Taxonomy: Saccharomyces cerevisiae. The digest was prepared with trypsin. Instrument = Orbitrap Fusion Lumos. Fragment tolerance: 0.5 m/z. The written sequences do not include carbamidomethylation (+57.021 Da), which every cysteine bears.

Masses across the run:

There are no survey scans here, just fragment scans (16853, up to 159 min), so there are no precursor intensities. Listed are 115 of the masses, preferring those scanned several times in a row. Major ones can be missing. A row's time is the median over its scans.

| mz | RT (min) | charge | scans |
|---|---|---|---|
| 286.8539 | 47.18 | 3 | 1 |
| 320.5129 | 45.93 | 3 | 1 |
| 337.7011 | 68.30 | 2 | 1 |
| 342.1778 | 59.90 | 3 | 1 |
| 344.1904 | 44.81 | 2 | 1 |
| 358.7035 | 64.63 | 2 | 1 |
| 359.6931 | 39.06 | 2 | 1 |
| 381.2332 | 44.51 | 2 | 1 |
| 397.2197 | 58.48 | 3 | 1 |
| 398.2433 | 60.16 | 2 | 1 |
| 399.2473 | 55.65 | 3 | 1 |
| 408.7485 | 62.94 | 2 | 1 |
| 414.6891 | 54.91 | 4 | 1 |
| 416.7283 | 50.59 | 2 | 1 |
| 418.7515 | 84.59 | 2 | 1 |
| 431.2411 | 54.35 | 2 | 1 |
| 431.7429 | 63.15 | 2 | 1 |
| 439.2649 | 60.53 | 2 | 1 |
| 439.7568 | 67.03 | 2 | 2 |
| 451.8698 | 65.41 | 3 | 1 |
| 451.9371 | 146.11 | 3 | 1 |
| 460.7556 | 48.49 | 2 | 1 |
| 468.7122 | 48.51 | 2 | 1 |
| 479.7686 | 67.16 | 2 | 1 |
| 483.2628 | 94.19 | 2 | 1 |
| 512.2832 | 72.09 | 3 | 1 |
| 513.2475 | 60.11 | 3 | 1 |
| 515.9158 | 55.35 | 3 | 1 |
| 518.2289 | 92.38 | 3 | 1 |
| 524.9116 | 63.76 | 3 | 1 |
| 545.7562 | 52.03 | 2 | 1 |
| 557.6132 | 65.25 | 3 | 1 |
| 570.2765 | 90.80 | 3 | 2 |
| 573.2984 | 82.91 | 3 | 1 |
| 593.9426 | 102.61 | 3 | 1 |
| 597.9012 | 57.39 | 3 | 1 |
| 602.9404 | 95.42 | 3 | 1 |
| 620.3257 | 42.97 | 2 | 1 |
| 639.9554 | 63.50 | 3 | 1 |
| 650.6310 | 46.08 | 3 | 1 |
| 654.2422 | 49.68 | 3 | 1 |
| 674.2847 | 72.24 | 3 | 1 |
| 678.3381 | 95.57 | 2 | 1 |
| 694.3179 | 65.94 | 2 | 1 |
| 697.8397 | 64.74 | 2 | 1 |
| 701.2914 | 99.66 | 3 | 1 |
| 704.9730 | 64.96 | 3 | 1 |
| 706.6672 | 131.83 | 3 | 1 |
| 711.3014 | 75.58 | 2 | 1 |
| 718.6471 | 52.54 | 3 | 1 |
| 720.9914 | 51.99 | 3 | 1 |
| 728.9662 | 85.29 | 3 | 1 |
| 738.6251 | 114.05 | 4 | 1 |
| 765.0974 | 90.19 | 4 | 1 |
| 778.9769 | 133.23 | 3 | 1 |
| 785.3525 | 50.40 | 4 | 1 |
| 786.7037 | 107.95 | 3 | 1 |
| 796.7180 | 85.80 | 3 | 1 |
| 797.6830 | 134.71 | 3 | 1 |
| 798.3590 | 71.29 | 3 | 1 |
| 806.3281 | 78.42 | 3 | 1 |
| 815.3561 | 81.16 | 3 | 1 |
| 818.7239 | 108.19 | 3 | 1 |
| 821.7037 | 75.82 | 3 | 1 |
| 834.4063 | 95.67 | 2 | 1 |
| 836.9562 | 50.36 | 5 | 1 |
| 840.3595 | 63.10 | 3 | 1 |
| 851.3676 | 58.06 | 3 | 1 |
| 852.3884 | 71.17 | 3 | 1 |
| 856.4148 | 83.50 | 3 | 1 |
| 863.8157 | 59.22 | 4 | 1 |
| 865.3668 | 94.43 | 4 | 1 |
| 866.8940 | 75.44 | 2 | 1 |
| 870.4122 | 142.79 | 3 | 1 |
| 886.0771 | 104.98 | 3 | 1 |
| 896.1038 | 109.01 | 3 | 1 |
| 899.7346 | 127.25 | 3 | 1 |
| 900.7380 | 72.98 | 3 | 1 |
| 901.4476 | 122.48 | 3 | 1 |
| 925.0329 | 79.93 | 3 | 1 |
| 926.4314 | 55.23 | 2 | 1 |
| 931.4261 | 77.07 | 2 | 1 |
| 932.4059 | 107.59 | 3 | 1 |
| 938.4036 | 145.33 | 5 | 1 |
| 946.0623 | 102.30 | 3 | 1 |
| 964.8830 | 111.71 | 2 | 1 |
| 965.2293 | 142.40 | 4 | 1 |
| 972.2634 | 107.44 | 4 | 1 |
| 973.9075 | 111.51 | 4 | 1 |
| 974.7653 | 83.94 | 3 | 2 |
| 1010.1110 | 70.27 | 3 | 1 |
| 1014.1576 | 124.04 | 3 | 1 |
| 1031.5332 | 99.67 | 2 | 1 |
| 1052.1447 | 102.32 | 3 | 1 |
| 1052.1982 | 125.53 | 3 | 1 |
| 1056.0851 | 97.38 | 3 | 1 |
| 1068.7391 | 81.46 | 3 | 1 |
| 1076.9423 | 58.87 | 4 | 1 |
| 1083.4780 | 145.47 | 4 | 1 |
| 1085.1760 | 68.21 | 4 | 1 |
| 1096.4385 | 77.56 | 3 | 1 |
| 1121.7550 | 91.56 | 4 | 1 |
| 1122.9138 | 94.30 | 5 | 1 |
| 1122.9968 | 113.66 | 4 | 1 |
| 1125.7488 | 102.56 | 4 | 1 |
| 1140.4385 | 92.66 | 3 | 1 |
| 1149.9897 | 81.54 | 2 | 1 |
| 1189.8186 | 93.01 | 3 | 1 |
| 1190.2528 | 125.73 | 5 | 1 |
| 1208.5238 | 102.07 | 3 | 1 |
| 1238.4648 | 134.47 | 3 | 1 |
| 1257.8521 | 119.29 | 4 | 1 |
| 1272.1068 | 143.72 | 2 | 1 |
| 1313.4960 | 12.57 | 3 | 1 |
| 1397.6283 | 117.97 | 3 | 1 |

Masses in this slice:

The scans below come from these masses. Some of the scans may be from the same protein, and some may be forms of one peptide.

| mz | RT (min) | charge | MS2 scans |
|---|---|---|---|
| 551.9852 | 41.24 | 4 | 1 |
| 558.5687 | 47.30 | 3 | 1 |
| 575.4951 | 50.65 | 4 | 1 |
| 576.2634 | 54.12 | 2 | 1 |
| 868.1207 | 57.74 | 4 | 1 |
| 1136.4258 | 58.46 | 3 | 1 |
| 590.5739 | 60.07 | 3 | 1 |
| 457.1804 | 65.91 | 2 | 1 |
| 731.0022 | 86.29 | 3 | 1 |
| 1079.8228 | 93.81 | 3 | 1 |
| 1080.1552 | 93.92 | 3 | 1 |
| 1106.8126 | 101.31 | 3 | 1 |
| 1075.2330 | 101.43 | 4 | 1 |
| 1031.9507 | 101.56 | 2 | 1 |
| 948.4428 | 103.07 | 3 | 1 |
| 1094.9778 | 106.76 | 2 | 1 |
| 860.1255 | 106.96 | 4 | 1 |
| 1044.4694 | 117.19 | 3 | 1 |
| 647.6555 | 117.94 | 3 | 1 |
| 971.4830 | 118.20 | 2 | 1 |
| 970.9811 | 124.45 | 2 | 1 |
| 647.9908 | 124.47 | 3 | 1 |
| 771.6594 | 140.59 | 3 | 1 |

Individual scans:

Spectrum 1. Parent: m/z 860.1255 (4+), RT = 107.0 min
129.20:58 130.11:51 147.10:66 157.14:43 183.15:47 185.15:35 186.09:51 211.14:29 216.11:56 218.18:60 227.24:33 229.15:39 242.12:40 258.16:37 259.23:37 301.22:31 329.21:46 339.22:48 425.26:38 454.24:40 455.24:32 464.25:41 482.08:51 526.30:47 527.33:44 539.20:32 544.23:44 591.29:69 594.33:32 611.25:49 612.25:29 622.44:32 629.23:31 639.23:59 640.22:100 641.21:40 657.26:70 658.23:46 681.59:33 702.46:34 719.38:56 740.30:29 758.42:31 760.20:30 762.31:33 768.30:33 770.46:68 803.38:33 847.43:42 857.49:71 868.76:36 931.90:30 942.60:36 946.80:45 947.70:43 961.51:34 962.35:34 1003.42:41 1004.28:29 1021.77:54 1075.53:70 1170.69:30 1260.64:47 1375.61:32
Labelled peaks: {"y15(2+)": 857.49, "b7": 657.26, "y9": 1075.53, "y5": 591.29, "b8": 770.46, "y1": 147.10, "y2": 218.18, "b2": 216.11, "y6": 719.38, "y11": 1260.64, "b6": 544.23, "y7": 847.43, "a3": 259.23, "y8": 961.51, "y12": 1375.61}
Candidate: TNAEGAIIVEEES[Phospho]DGEPLQDGQNNQQDEEAK [very likely]

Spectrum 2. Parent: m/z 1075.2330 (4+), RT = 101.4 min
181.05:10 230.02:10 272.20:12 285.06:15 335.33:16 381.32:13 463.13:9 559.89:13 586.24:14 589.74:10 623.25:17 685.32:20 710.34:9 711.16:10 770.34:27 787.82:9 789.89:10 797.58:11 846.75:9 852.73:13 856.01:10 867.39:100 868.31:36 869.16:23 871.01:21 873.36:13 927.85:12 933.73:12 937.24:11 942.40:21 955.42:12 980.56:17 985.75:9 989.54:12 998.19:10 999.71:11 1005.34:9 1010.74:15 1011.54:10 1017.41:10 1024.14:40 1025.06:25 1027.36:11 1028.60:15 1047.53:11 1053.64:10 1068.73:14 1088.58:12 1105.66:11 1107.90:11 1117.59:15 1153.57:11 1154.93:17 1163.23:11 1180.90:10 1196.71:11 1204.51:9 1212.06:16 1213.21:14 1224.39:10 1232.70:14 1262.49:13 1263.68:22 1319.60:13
Labelled peaks: {"y8": 867.39, "y19(2+)": 1024.14, "y8+i": 868.31, "y7": 770.34, "y18(2+)": 942.40, "y9": 980.56, "y22(2+)": 1212.06, "y28(3+)": 1010.74, "b3-H3PO4": 285.06, "y10": 1117.59, "y11": 1232.70, "y5": 586.24, "y2": 272.20}
Candidate: QS[Phospho]SIYS[Phospho]ASRQPTGSYTDNFYGSPSSVHDHLPPSQSVPR as its M+1 isotope [long shot]; alternatively QS[Phospho]SIYSAS[Phospho]RQPTGSYTDNFYGSPSSVHDHLPPSQSVPR as its M+1 isotope [long shot]; alternatively QS[Phospho]SIYSASRQPTGS[Phospho]YTDNFYGSPSSVHDHLPPSQSVPR as its M+1 isotope [long shot]; alternatively QSS[Phospho]IYS[Phospho]ASRQPTGSYTDNFYGSPSSVHDHLPPSQSVPR as its M+1 isotope [long shot]
The peaks do not settle the modification site.

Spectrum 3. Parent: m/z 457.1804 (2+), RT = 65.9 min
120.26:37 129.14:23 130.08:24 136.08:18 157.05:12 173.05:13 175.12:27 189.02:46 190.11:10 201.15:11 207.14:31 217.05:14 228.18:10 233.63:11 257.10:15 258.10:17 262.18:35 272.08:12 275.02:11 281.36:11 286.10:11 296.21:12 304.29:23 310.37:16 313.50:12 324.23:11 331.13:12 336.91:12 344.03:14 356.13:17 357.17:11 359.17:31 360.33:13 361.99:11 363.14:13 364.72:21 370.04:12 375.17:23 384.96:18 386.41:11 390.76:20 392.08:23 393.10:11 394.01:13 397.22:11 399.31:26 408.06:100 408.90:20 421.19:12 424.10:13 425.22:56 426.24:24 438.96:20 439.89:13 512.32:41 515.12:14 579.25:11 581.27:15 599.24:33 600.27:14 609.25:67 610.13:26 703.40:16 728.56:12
Labelled peaks: {"parent-H3PO4(2+)": 408.06, "y3": 425.22, "y4": 512.32, "immonium F": 120.26, "y2": 262.18, "y5": 599.24, "y1": 175.12, "immonium Y": 136.08, "y5-H2O": 581.27, "b2-H3PO4": 217.05, "y5+i": 600.27}
Candidate: S[Phospho]FSSYSR [very likely]

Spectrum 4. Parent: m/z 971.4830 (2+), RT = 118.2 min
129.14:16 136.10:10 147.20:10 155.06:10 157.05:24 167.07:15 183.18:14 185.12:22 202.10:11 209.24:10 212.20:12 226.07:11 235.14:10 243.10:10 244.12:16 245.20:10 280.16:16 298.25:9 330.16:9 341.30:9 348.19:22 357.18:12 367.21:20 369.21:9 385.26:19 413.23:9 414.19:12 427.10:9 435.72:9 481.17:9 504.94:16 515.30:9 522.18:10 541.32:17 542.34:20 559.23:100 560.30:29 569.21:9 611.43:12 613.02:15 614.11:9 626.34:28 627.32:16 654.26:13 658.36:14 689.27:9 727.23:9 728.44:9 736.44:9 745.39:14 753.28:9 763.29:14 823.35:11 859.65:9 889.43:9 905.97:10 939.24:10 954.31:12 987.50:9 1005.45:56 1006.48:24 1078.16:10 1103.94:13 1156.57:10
Labelled peaks: {"y5": 559.23, "y9": 1005.45, "y5+i": 560.30, "y9+i": 1006.48, "a2": 157.05, "y3": 348.19, "b2": 185.12, "a6": 541.32, "y1-H2O": 129.14, "y2-NH3": 244.12, "b2-H2O": 167.07, "y7": 745.39, "y6": 658.36, "b8": 823.35, "immonium Y": 136.10, "y2-H2O": 243.10, "y1": 147.20, "y3-H2O": 330.16, "y9-H2O": 987.50, "a4": 341.30, "b6": 569.21, "b4": 369.21, "b7": 736.44}
Candidate: AIPSLSS[Phospho]SIPYSVPNSNK as its M+1 isotope [toss-up]; alternatively AIPSLSSS[Phospho]IPYSVPNSNK as its M+1 isotope [long shot]; alternatively AIPSLS[Phospho]SSIPYSVPNSNK as its M+1 isotope [long shot]
The peaks do not settle the modification site.

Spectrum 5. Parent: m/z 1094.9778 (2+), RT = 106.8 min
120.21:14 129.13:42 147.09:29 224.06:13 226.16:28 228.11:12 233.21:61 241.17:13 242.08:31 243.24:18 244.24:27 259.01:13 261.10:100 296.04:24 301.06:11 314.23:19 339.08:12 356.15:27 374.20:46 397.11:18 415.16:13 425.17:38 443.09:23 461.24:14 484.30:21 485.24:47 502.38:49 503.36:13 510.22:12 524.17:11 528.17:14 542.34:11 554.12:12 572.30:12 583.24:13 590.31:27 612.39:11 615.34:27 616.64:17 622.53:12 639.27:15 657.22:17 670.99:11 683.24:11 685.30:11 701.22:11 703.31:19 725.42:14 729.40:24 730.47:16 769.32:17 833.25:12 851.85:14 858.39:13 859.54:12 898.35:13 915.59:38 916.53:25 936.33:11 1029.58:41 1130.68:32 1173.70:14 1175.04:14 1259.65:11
Labelled peaks: {"y2 or b2": 261.10, "a2": 233.21, "y4": 502.38, "y4-NH3": 485.24, "y3": 374.20, "y1-H2O": 129.13, "y9": 1029.58, "y8": 915.59, "y10": 1130.68, "y1": 147.09, "y5": 615.34, "y8+i": 916.53, "y6": 729.40, "y4-H2O": 484.30, "b6-H3PO4": 703.31, "immonium F": 120.21, "y4+i": 503.36, "y7": 858.39, "y11": 1259.65}
Candidate: LFES[Phospho]DEEETNGENIQINK [near certain]

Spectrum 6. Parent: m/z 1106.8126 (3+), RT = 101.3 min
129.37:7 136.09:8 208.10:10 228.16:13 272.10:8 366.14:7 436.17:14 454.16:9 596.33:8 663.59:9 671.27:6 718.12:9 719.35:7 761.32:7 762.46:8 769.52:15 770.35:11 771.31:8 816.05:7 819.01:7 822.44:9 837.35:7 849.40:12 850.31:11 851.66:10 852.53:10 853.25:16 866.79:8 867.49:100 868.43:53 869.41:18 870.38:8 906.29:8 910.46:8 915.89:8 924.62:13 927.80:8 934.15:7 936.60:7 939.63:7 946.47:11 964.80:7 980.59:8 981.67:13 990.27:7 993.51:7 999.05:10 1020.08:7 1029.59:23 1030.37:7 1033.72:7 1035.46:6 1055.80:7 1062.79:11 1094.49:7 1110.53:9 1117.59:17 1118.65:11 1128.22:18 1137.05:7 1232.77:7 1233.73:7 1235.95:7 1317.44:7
Labelled peaks: {"y8": 867.49, "y8+i": 868.43, "y10": 1117.59, "y14-H3PO4(2+)": 769.52, "y8-H2O": 849.40, "y10+i": 1118.65, "b9-H2O or y25-H3PO4(3+)": 946.47, "b2-H2O": 208.10, "b5-NH3": 454.16, "y9": 980.59, "y16(2+)": 910.46, "y2": 272.10, "immonium Y": 136.09, "b4-H2O": 366.14, "b24-H3PO4(2+)": 1317.44, "y11": 1232.77, "b10-NH3": 1094.49}
Candidate: QPTGSYTDNFYGS[Phospho]PSS[Phospho]VHDHLPPSQSVPR as its M+1 isotope [toss-up]; alternatively QPTGSYTDNFY[Phospho]GSPSS[Phospho]VHDHLPPSQSVPR as its M+1 isotope [long shot]; alternatively QPTGSYTDNFY[Phospho]GS[Phospho]PSSVHDHLPPSQSVPR as its M+1 isotope [long shot]; alternatively QPTGSYTDNFYGS[Phospho]PS[Phospho]SVHDHLPPSQSVPR as its M+1 isotope [long shot]
The peaks do not settle the modification site.

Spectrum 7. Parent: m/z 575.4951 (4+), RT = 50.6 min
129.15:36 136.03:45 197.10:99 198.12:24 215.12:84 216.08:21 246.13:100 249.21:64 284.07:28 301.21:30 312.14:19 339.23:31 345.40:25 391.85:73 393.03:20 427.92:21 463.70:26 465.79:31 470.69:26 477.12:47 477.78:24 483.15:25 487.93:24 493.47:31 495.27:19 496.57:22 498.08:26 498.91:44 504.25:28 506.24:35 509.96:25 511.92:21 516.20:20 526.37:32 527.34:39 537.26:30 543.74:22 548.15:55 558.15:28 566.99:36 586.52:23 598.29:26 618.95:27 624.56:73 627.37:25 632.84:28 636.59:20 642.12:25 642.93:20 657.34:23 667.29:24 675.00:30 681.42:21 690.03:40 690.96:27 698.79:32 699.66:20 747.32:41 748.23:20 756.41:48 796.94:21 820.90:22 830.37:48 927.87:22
Labelled peaks: {"y2": 246.13, "a2": 215.12, "y6(2+)": 391.85, "y12(3+)": 498.91, "y13(3+)": 537.26, "y4": 498.08, "y10-H3PO4(2+)": 598.29}
Candidate: EINGEFDNSS[Phospho]DNDKRHDAR [likely]; alternatively EINGEFDNS[Phospho]SDNDKRHDAR [long shot]
The peaks do not settle the modification site.

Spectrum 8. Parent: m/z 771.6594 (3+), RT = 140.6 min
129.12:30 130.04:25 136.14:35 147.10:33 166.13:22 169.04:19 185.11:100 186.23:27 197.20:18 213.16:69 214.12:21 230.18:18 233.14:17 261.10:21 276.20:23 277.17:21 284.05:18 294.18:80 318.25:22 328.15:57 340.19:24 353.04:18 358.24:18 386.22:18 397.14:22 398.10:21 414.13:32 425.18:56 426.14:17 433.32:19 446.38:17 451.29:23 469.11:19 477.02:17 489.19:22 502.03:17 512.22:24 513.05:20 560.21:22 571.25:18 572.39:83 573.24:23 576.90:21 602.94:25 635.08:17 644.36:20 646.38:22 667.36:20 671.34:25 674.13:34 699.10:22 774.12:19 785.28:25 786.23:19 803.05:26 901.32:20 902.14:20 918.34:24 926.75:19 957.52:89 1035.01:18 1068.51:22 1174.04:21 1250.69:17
Labelled peaks: {"a2": 185.11, "y8": 957.52, "y4": 572.39, "y2": 294.18, "b2": 213.16, "b3": 328.15, "y3 or b4": 425.18, "immonium Y": 136.14, "y1": 147.10, "y1-H2O": 129.12, "y5": 671.34, "y6": 785.28, "y2-H2O": 276.20, "y4+i": 573.24, "y9-NH3": 1068.51, "b19-H3PO4(2+)": 1035.01}
Candidate: IVDPYGGS[Phospho]DDEQGDNVFMFK [very likely]; alternatively IVDPY[Phospho]GGSDDEQGDNVFMFK [long shot]
The peaks do not settle the modification site.

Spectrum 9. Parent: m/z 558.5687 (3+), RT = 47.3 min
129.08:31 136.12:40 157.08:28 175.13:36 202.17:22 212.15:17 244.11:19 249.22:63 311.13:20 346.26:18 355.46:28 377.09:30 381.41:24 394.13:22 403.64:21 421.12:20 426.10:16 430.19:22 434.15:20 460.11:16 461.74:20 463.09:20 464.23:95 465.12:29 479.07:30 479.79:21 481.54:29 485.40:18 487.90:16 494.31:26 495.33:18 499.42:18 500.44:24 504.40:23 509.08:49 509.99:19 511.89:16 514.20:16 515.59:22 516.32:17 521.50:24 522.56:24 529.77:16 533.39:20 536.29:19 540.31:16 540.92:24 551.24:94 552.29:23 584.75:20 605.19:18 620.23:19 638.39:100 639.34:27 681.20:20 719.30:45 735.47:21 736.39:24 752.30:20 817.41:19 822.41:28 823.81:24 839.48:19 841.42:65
Labelled peaks: {"y6 or b7-H3PO4": 638.39, "y4": 464.23, "y5": 551.24, "y1": 175.13, "b4": 479.07, "y3": 377.09, "y4+i": 465.12, "b2-H3PO4 or y1-H2O": 157.08, "b5-H3PO4": 494.31, "y5+i": 552.29, "y7": 752.30, "b9(2+)": 461.74, "y6-H2O": 620.23, "b3-H3PO4": 244.11}
Candidate: SS[Phospho]SHIGSVSNSSSSDR [toss-up]; alternatively S[Phospho]SSHIGSVSNSSSSDR [long shot]; alternatively SSS[Phospho]HIGSVSNSSSSDR [long shot]
The peaks do not settle the modification site.

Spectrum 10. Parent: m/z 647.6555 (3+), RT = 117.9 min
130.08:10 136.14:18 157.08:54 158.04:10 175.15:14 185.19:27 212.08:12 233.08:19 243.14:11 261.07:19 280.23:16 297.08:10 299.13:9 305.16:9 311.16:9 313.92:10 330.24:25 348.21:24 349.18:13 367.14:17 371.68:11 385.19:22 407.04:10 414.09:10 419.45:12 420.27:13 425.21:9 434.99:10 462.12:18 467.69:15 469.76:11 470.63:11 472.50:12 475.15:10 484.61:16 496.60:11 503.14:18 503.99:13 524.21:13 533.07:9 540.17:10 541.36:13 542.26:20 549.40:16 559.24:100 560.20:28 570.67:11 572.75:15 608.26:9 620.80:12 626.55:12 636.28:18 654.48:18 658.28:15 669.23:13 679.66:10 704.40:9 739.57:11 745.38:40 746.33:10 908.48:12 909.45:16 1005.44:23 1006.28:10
Labelled peaks: {"y5": 559.24, "a2": 157.08, "y7": 745.38, "y5+i": 560.20, "y3": 348.21, "y9": 1005.44, "y5-NH3": 542.26, "y2": 261.07, "y4": 462.12, "y9(2+)": 503.14, "immonium Y": 136.14, "y6": 658.28, "y8": 908.48, "y2-H2O": 243.14, "y9+i": 1006.28, "y1-NH3": 130.08, "y7+i": 746.33}
Candidate: AIPS[Phospho]LSSSIPYSVPNSNK [toss-up]; alternatively AIPSLS[Phospho]SSIPYSVPNSNK [long shot]; alternatively AIPSLSSS[Phospho]IPYSVPNSNK [long shot]; alternatively AIPSLSS[Phospho]SIPYSVPNSNK [long shot]
The peaks do not settle the modification site.

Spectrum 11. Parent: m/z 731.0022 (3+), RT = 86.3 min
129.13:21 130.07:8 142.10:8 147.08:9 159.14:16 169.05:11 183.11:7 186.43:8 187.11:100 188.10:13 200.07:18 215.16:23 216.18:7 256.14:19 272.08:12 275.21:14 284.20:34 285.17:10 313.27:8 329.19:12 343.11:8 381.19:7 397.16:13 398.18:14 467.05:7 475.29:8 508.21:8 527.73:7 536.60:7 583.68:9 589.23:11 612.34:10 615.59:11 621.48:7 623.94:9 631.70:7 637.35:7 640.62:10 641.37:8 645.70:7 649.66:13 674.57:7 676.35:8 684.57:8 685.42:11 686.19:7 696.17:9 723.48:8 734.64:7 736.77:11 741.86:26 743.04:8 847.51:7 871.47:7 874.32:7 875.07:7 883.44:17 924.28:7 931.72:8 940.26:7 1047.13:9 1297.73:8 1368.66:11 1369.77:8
Labelled peaks: {"a2": 187.11, "b2": 215.16, "y1-H2O": 129.13, "y14(2+)": 883.44, "immonium W": 159.14, "y2": 275.21, "y11-H3PO4(2+) or b17-H3PO4(3+)": 649.66, "b3": 329.19, "y12-H3PO4": 1368.66, "b5 or y5": 612.34, "y1": 147.08, "y10(2+)": 641.37, "y4": 475.29, "y11-H3PO4": 1297.73, "y12-H3PO4+i": 1369.77, "y6-H2O": 723.48, "y16-H3PO4(2+)": 940.26}
Candidate: DVNPWLANES[Phospho]DEEHTVKK [very likely]; alternatively DVNPWLANESDEEHT[Phospho]VKK [long shot]
The peaks do not settle the modification site.

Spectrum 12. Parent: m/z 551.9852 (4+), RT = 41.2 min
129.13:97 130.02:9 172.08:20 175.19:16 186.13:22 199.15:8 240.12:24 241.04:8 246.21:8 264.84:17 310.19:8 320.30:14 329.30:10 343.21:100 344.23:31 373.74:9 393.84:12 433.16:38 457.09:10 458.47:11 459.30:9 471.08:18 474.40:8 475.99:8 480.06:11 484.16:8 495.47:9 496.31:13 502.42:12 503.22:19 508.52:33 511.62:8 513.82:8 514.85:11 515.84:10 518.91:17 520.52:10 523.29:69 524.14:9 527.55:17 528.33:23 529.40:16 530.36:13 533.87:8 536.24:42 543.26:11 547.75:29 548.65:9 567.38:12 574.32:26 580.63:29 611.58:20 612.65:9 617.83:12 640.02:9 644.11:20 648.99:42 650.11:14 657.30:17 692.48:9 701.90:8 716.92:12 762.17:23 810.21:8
Labelled peaks: {"y3": 343.21, "y11(2+)": 648.99, "y14-H3PO4(3+)": 536.24, "y11(3+)": 433.16, "y13(3+)": 508.52, "parent-H2O(4+)": 547.75, "b2-H2O": 240.12, "y5": 528.33, "y13(2+) or b6-H2O": 762.17, "y6": 657.30, "y5(2+)": 264.84, "y1": 175.19, "y2": 246.21, "y9-H2O(2+)": 513.82, "y12(3+)": 475.99}
Candidate: EKEDT[Phospho]PEHDEEEEGKPAR [near certain]

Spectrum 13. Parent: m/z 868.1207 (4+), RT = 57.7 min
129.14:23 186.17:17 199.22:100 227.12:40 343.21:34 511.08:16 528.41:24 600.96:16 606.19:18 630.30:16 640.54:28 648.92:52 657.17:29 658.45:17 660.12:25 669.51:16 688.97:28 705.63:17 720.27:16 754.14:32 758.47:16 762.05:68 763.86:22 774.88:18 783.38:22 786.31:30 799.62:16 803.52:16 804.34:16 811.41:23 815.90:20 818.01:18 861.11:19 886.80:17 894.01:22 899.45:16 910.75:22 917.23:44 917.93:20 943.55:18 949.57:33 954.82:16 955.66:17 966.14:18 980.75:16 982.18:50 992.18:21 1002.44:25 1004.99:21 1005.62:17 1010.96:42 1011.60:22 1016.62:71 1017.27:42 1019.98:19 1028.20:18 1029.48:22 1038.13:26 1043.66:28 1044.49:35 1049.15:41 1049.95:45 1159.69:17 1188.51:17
Labelled peaks: {"a2": 199.22, "b13(2+) or y13(2+)": 762.05, "b12-H3PO4(2+) or y11(2+)": 648.92, "y24(3+)": 982.18, "b2": 227.12, "y9": 1044.49, "y3": 343.21, "y7": 786.31, "y5": 528.41}
Candidate: LIGQNGEES[Phospho]EKEKEDT[Phospho]PEHDEEEEGKPAR [near certain]

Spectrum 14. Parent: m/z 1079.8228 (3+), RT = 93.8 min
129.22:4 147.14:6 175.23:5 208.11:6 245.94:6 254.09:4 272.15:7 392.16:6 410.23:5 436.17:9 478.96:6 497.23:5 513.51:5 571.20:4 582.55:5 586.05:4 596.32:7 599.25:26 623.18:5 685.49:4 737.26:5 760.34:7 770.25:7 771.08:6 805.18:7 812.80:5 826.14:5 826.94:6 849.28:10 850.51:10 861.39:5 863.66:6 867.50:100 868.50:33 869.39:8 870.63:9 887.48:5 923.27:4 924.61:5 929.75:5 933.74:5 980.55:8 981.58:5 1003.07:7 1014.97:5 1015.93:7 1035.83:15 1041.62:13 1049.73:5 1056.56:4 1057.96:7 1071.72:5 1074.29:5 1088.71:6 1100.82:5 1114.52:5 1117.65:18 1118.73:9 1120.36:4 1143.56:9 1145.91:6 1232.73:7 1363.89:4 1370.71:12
Labelled peaks: {"y8": 867.50, "y8+i": 868.50, "y10": 1117.65, "y8-NH3 or b8": 850.51, "y16(2+)": 870.63, "y10+i": 1118.73, "y9": 980.55, "y2": 272.15, "y11": 1232.73, "y20-H3PO4(2+)": 1088.71, "b2-H2O": 208.11, "y9+i": 981.58, "y19-H3PO4(2+)": 1014.97, "y1": 175.23, "y12(2+)": 685.49}
Candidate: QPTGSYTDNFYGS[Phospho]PSSVHDHLPPSQSVPR [long shot]; alternatively QPTGSYTDNFYGSPS[Phospho]SVHDHLPPSQSVPR [long shot]; alternatively QPTGSYTDNFYGSPSS[Phospho]VHDHLPPSQSVPR [long shot]
The peaks do not settle the modification site.

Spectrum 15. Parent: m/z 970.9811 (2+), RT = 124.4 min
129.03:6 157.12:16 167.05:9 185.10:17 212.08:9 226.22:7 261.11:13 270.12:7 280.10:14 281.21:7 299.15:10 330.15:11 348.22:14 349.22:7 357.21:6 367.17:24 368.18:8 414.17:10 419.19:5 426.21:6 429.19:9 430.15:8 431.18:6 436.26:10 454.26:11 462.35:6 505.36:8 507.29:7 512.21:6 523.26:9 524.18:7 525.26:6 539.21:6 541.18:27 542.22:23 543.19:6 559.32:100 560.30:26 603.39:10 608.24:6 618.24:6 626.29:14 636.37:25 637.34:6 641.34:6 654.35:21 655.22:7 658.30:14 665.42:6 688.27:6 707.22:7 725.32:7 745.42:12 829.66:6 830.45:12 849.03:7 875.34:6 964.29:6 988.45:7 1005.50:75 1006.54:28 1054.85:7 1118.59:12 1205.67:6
Labelled peaks: {"y5": 559.32, "y9": 1005.50, "y9+i": 1006.54, "y5-H2O": 541.18, "y5+i": 560.30, "b2": 185.10, "a2": 157.12, "y6": 658.30, "y3": 348.22, "y2": 261.11, "y10": 1118.59, "y7": 745.42, "y3-H2O": 330.15, "y11(2+)": 603.39, "b2-H2O": 167.05, "y9-NH3": 988.45, "b8-H3PO4": 725.32, "y11": 1205.67, "y4": 462.35, "y1-H2O": 129.03, "y6-NH3": 641.34}
Candidate: AIPS[Phospho]LSSSIPYSVPNSNK [toss-up]; alternatively AIPSLS[Phospho]SSIPYSVPNSNK [long shot]; alternatively AIPSLSS[Phospho]SIPYSVPNSNK [long shot]
The peaks do not settle the modification site.

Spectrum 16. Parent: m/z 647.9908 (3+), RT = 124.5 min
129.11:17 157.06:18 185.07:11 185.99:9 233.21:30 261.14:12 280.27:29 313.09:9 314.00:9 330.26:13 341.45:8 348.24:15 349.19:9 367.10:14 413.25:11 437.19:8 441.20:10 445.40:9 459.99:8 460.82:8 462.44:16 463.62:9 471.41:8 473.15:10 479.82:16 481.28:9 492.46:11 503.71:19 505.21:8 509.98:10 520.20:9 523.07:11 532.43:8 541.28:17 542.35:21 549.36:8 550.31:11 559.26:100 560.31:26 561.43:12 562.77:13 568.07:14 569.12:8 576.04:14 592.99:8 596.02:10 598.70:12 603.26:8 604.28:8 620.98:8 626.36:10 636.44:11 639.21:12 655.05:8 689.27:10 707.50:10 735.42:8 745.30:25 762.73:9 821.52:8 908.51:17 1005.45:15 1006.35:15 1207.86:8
Labelled peaks: {"y5": 559.26, "y5(2+)": 280.27, "y5+i": 560.31, "y7": 745.30, "y9(2+)": 503.71, "a2": 157.06, "y5-H2O": 541.28, "y1-H2O": 129.11, "y8": 908.51, "y3": 348.24, "y9": 1005.45, "y2": 261.14, "b11(2+)": 598.70, "b2": 185.07, "y11(2+)": 603.26, "b9-H2O(2+)": 459.99}
Candidate: AIPS[Phospho]LSSSIPYSVPNSNK as its M+1 isotope [long shot]; alternatively AIPSLS[Phospho]SSIPYSVPNSNK as its M+1 isotope [long shot]; alternatively AIPSLSS[Phospho]SIPYSVPNSNK as its M+1 isotope [long shot]; alternatively AIPSLSSS[Phospho]IPYSVPNSNK as its M+1 isotope [long shot]
The peaks do not settle the modification site.

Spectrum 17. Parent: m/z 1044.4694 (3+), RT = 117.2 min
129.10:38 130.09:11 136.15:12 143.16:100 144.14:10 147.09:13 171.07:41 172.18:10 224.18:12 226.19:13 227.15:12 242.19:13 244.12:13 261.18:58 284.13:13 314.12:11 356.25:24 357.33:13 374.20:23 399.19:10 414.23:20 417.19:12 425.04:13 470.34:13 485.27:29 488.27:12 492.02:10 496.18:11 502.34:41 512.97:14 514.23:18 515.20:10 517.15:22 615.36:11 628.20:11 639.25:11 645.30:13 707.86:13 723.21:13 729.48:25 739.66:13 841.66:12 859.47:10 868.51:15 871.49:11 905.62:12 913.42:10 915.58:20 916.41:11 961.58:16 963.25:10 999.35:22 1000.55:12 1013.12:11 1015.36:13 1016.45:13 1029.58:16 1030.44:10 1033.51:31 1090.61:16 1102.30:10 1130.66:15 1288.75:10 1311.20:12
Labelled peaks: {"a2": 143.16, "y2": 261.18, "y4": 502.34, "b2": 171.07, "y1-H2O": 129.10, "y4-NH3": 485.27, "y6": 729.48, "y3-H2O": 356.25, "y3": 374.20, "y8": 915.58, "y9": 1029.58, "y10": 1130.66, "y1": 147.09, "y2-NH3": 244.12, "y8+i": 916.41, "y5": 615.36, "y9+i": 1030.44}
Candidate: AVEN[Deamidated]GDDIKLFES[Phospho]DEEETNGENIQINK [toss-up]; alternatively AVENGDDIKLFES[Phospho]DEEETNGENIQINK as its M+1 isotope [long shot]; alternatively AVENGDDIKLFES[Phospho]DEEETN[Deamidated]GENIQINK [long shot]
A deamidated peptide is hard to tell from a heavier isotope of the unmodified one.

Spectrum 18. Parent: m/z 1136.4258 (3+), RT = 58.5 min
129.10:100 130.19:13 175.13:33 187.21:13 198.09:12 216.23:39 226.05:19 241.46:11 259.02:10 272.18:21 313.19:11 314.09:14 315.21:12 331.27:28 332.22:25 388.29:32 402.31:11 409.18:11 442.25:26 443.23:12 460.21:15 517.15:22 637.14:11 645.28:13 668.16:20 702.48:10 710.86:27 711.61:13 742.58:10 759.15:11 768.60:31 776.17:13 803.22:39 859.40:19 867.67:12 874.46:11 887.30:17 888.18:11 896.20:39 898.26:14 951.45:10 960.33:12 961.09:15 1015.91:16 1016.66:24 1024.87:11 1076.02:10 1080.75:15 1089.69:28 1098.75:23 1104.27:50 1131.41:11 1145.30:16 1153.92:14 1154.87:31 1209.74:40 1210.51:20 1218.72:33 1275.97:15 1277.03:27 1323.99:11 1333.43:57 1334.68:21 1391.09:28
Labelled peaks: {"y22-H3PO4(2+)": 1333.43, "b2": 216.23, "y13-H3PO4(2+)": 803.22, "y15-H3PO4(2+)": 896.20, "y1": 175.13, "y20-H3PO4(2+)": 1218.72, "y6(2+)": 388.29, "y12(2+)": 768.60, "y18-H3PO4(2+)": 1089.69, "y2 or b3": 331.27, "y3-H2O": 442.25, "y3": 460.21, "b6": 645.28, "y14-H3PO4(2+)": 867.67, "y23(3+) or y16-H3PO4(2+)": 960.33, "b2-H2O": 198.09, "b4": 402.31, "b8": 874.46, "b3-H2O or y2-H2O": 313.19}
Candidate: SKDAQDNDEEEEEGES[Phospho]DEEEEEGEEERR [near certain]

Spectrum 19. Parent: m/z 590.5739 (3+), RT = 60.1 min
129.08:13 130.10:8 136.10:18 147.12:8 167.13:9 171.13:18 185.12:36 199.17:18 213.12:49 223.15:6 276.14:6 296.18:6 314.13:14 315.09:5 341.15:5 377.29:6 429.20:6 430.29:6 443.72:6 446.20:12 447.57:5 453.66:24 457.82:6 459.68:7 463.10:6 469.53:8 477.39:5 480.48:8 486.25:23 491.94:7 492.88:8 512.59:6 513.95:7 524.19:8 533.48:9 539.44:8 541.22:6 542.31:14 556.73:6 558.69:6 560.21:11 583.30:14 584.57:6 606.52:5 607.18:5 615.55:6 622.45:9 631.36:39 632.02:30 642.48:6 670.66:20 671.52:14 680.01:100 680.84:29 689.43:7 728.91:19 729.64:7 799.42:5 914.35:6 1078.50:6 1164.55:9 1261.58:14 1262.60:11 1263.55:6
Labelled peaks: {"y12-H3PO4(2+) or y11(2+)": 680.01, "y10(2+)": 632.02, "y12(3+)": 486.25, "y12(2+)": 728.91, "b2": 199.17, "a2": 171.13, "immonium Y": 136.10, "y11-H3PO4": 1261.58, "b3": 314.13, "y5-H3PO4": 583.30, "y1-H2O": 129.08, "y4-H3PO4": 446.20, "y10-H3PO4": 1164.55, "y1": 147.12, "b9-H2O(2+)": 492.88, "y9-H3PO4(2+)": 539.44, "b3-H2O": 296.18, "y8-H3PO4": 914.35, "y3": 377.29, "y8-H3PO4(2+)": 457.82, "y2": 276.14, "y5(2+)": 341.15, "y7-H3PO4": 799.42}
Candidate: TPDPPSYDESHS[Phospho]TEK [very likely]; alternatively TPDPPSYDESHST[Phospho]EK [long shot]
The peaks do not settle the modification site.

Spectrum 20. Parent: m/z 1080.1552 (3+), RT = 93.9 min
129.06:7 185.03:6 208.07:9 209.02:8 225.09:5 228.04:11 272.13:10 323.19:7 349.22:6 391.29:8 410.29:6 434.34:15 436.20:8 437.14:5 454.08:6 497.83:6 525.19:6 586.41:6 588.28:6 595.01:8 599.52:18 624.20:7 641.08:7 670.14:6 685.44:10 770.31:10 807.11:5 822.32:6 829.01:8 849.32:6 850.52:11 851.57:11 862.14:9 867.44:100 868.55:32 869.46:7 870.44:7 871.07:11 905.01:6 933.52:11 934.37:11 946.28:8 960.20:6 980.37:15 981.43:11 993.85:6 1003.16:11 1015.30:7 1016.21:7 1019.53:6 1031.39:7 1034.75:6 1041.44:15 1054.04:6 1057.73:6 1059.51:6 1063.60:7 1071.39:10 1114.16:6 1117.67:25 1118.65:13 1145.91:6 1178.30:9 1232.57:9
Labelled peaks: {"y8": 867.44, "y8+i": 868.55, "y10": 1117.67, "y9": 980.37, "y8(2+)": 434.34, "y10+i": 1118.65, "y9+i": 981.43, "b18(2+)": 1003.16, "y18-H3PO4(2+)": 933.52, "b8 or y8-NH3": 850.52, "y12(2+)": 685.44, "y2": 272.13, "y7": 770.31, "b2-H2O": 208.07, "y11": 1232.57, "y16(2+)": 870.44, "y17-H3PO4(2+)": 905.01, "b5-NH3": 454.08, "y5": 586.41}
Candidate: QPTGSYTDNFYGS[Phospho]PSSVHDHLPPSQSVPR as its M+1 isotope [very likely]

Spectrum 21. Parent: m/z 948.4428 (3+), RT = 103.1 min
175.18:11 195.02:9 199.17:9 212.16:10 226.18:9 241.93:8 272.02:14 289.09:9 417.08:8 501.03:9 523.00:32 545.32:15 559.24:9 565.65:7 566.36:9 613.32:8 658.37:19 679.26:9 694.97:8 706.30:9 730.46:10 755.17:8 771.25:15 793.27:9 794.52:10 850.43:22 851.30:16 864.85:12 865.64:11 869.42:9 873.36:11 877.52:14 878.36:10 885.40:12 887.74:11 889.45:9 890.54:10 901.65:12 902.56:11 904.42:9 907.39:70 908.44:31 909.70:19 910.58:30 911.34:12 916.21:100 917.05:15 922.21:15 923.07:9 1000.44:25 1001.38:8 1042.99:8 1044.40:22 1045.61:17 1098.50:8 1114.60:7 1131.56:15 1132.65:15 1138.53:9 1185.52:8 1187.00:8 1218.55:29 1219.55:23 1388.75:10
Labelled peaks: {"parent-H3PO4(3+)": 916.21, "y9": 907.39, "y10(2+)": 523.00, "y9+i": 908.44, "y12": 1218.55, "b9-H3PO4": 1000.44, "y12+i": 1219.55, "y8": 850.43, "y10 or y21(2+)": 1044.40, "b6-H3PO4": 658.37, "y11": 1131.56, "b5-H3PO4": 545.32, "b2": 272.02, "b8-H3PO4": 885.40, "y18(2+)": 873.36, "y1": 175.18, "y14": 1388.75, "y15(2+)": 730.46, "b13-H3PO4(2+)": 679.26, "y7": 793.27, "y2": 289.09, "y6": 706.30, "y11(2+)": 566.36, "y5": 559.24, "b7": 869.42, "y9-H2O": 889.45, "y14(2+)": 694.97, "b11-H3PO4": 1185.52, "b9": 1098.50, "b9-H3PO4+i": 1001.38, "y3": 417.08, "y11-NH3": 1114.60}
Candidate: DRFGS[Phospho]LINDQGTAGLSSHGGSFAAQNR [near certain]

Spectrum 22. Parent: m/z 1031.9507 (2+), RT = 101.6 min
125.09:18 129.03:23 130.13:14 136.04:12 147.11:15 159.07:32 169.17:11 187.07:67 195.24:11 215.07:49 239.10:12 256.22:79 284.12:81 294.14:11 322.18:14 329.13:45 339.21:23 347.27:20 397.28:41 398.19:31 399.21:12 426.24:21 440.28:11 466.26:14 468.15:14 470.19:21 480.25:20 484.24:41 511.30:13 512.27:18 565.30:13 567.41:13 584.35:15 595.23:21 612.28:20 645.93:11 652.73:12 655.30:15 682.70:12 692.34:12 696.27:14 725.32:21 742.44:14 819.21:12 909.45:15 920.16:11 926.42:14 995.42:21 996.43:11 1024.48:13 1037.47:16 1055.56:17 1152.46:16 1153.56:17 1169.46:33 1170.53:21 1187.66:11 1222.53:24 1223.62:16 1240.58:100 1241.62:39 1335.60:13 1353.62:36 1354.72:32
Compared with scan 11, this peptide measures about 128.10 Da lighter. The peaks in common include that scan's b2, b3 and y1. Shifted by that mass: that scan's y4 to 347.27 (y3 here).
Labelled peaks: {"y11-H3PO4": 1240.58, "a2": 187.07, "b2": 215.07, "b3": 329.13, "y4": 484.24, "y11-H3PO4+i": 1241.62, "y12-H3PO4": 1353.62, "y10-H3PO4": 1169.46, "immonium W": 159.07, "y12-H3PO4+i": 1354.72, "y1-H2O": 129.03, "b5-NH3": 595.23, "b4": 426.24, "b6": 725.32, "y10-H3PO4+i": 1170.53, "y3": 347.27, "b5": 612.28, "y9-H3PO4": 1055.56, "y9": 1153.56, "b15(2+)": 909.45, "y1": 147.11, "a5": 584.35, "y4-H2O": 466.26, "y6": 742.44, "y8-H3PO4": 926.42, "y8": 1024.48}
Candidate: DVNPWLANES[Phospho]DEEHTVK [near certain]

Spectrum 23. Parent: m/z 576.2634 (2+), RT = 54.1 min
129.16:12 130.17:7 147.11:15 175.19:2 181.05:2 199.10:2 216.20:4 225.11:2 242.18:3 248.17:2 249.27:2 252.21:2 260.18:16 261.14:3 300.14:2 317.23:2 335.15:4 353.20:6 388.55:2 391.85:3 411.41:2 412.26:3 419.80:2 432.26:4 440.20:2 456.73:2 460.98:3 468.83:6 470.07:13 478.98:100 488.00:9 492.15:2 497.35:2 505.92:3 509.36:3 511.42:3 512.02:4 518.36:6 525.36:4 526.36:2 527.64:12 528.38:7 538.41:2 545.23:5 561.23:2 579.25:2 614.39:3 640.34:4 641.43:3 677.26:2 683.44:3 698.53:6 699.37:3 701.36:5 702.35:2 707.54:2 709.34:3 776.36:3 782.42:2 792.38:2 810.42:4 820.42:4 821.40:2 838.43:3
Labelled peaks: {"y2": 260.18, "y1": 147.11, "y1-H2O": 129.16, "parent-H3PO4(2+)": 527.64, "y5-NH3": 528.38, "b3": 353.20, "y7-H3PO4": 701.36, "b3-H2O": 335.15, "b2": 216.20, "y4": 432.26, "b5-H3PO4": 509.36, "y6-H3PO4": 614.39, "a4": 412.26, "y8-H3PO4": 838.43, "y2-H2O": 242.18, "b4": 440.20, "y7-NH3": 782.42, "b2-NH3": 199.10}
Candidate: SQHSS[Phospho]IGDLK [very likely]; alternatively SQHS[Phospho]SIGDLK [long shot]
The peaks do not settle the modification site.

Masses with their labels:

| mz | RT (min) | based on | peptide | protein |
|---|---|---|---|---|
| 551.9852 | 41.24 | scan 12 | EKEDT[Phospho]PEHDEEEEGKPAR | TAF2 |
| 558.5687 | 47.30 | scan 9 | SS[Phospho]SHIGSVSNSSSSDR (site uncertain) | NPR1 |
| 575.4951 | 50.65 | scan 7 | EINGEFDNSS[Phospho]DNDKRHDAR (site uncertain) | UTP14 |
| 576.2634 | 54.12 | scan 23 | SQHSS[Phospho]IGDLK (site uncertain) | NPR1 |
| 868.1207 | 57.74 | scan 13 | LIGQNGEES[Phospho]EKEKEDT[Phospho]PEHDEEEEGKPAR | TAF2 |
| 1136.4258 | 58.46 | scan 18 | SKDAQDNDEEEEEGES[Phospho]DEEEEEGEEERR | TAF2 |
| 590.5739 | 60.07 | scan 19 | TPDPPSYDESHS[Phospho]TEK (site uncertain) | NPR1 |
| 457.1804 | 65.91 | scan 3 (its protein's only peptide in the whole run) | S[Phospho]FSSYSR | CCH1 (rests on one peptide) |
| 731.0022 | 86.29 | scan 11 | DVNPWLANES[Phospho]DEEHTVKK (site uncertain) | UTP14 |
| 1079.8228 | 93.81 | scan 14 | QPTGSYTDNFYGS[Phospho]PSSVHDHLPPSQSVPR (site uncertain) | NPR1 |
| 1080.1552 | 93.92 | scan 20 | QPTGSYTDNFYGS[Phospho]PSSVHDHLPPSQSVPR as its M+1 isotope | NPR1 |
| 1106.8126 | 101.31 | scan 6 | QPTGSYTDNFYGS[Phospho]PSS[Phospho]VHDHLPPSQSVPR as its M+1 isotope (only a guess) | NPR1, if the peptide is right |
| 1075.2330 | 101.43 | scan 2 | QS[Phospho]SIYS[Phospho]ASRQPTGSYTDNFYGSPSSVHDHLPPSQSVPR as its M+1 isotope (only a guess) | NPR1, if the peptide is right |
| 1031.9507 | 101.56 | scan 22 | DVNPWLANES[Phospho]DEEHTVK | UTP14 |
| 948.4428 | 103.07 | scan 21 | DRFGS[Phospho]LINDQGTAGLSSHGGSFAAQNR | NPR1 |
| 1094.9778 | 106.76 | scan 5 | LFES[Phospho]DEEETNGENIQINK | UTP14 |
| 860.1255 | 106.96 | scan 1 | TNAEGAIIVEEES[Phospho]DGEPLQDGQNNQQDEEAK | UTP14 |
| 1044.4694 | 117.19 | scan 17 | AVEN[Deamidated]GDDIKLFES[Phospho]DEEETNGENIQINK (uncertain) | UTP14 |
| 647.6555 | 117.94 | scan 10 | AIPS[Phospho]LSSSIPYSVPNSNK (site uncertain) | NPR1 |
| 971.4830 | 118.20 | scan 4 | AIPSLSS[Phospho]SIPYSVPNSNK as its M+1 isotope (site uncertain) | NPR1 |
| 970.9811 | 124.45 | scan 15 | AIPS[Phospho]LSSSIPYSVPNSNK (site uncertain) | NPR1 |
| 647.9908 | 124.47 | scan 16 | AIPS[Phospho]LSSSIPYSVPNSNK as its M+1 isotope (site uncertain) | NPR1 |
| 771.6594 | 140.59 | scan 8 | IVDPYGGS[Phospho]DDEQGDNVFMFK (site uncertain) | UTP14 |

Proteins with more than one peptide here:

- Scans 1, 5, 7, 8, 11, 17 and 22: 7 peptides of U3 small nucleolar RNA-associated protein 14 (UTP14, Q04500). These scans cover residues 26-44, 550-576, 628-676 and 731-750 of its 899 residues.
- Scans 4, 9, 10, 14, 15, 16, 19, 20, 21 and 23: 6 peptides of Nitrogen permease reactivator protein (NPR1, P22211). These scans cover residues 45-60, 121-147, 162-179, 324-362 and 670-684 of its 790 residues. Scans 2 and 6 may belong here too.
- Scans 12, 13 and 18: 3 peptides of Transcription initiation factor TFIID subunit 2 (TAF2, P23255). These scans cover residues 253-281 and 303-330 of its 1407 residues.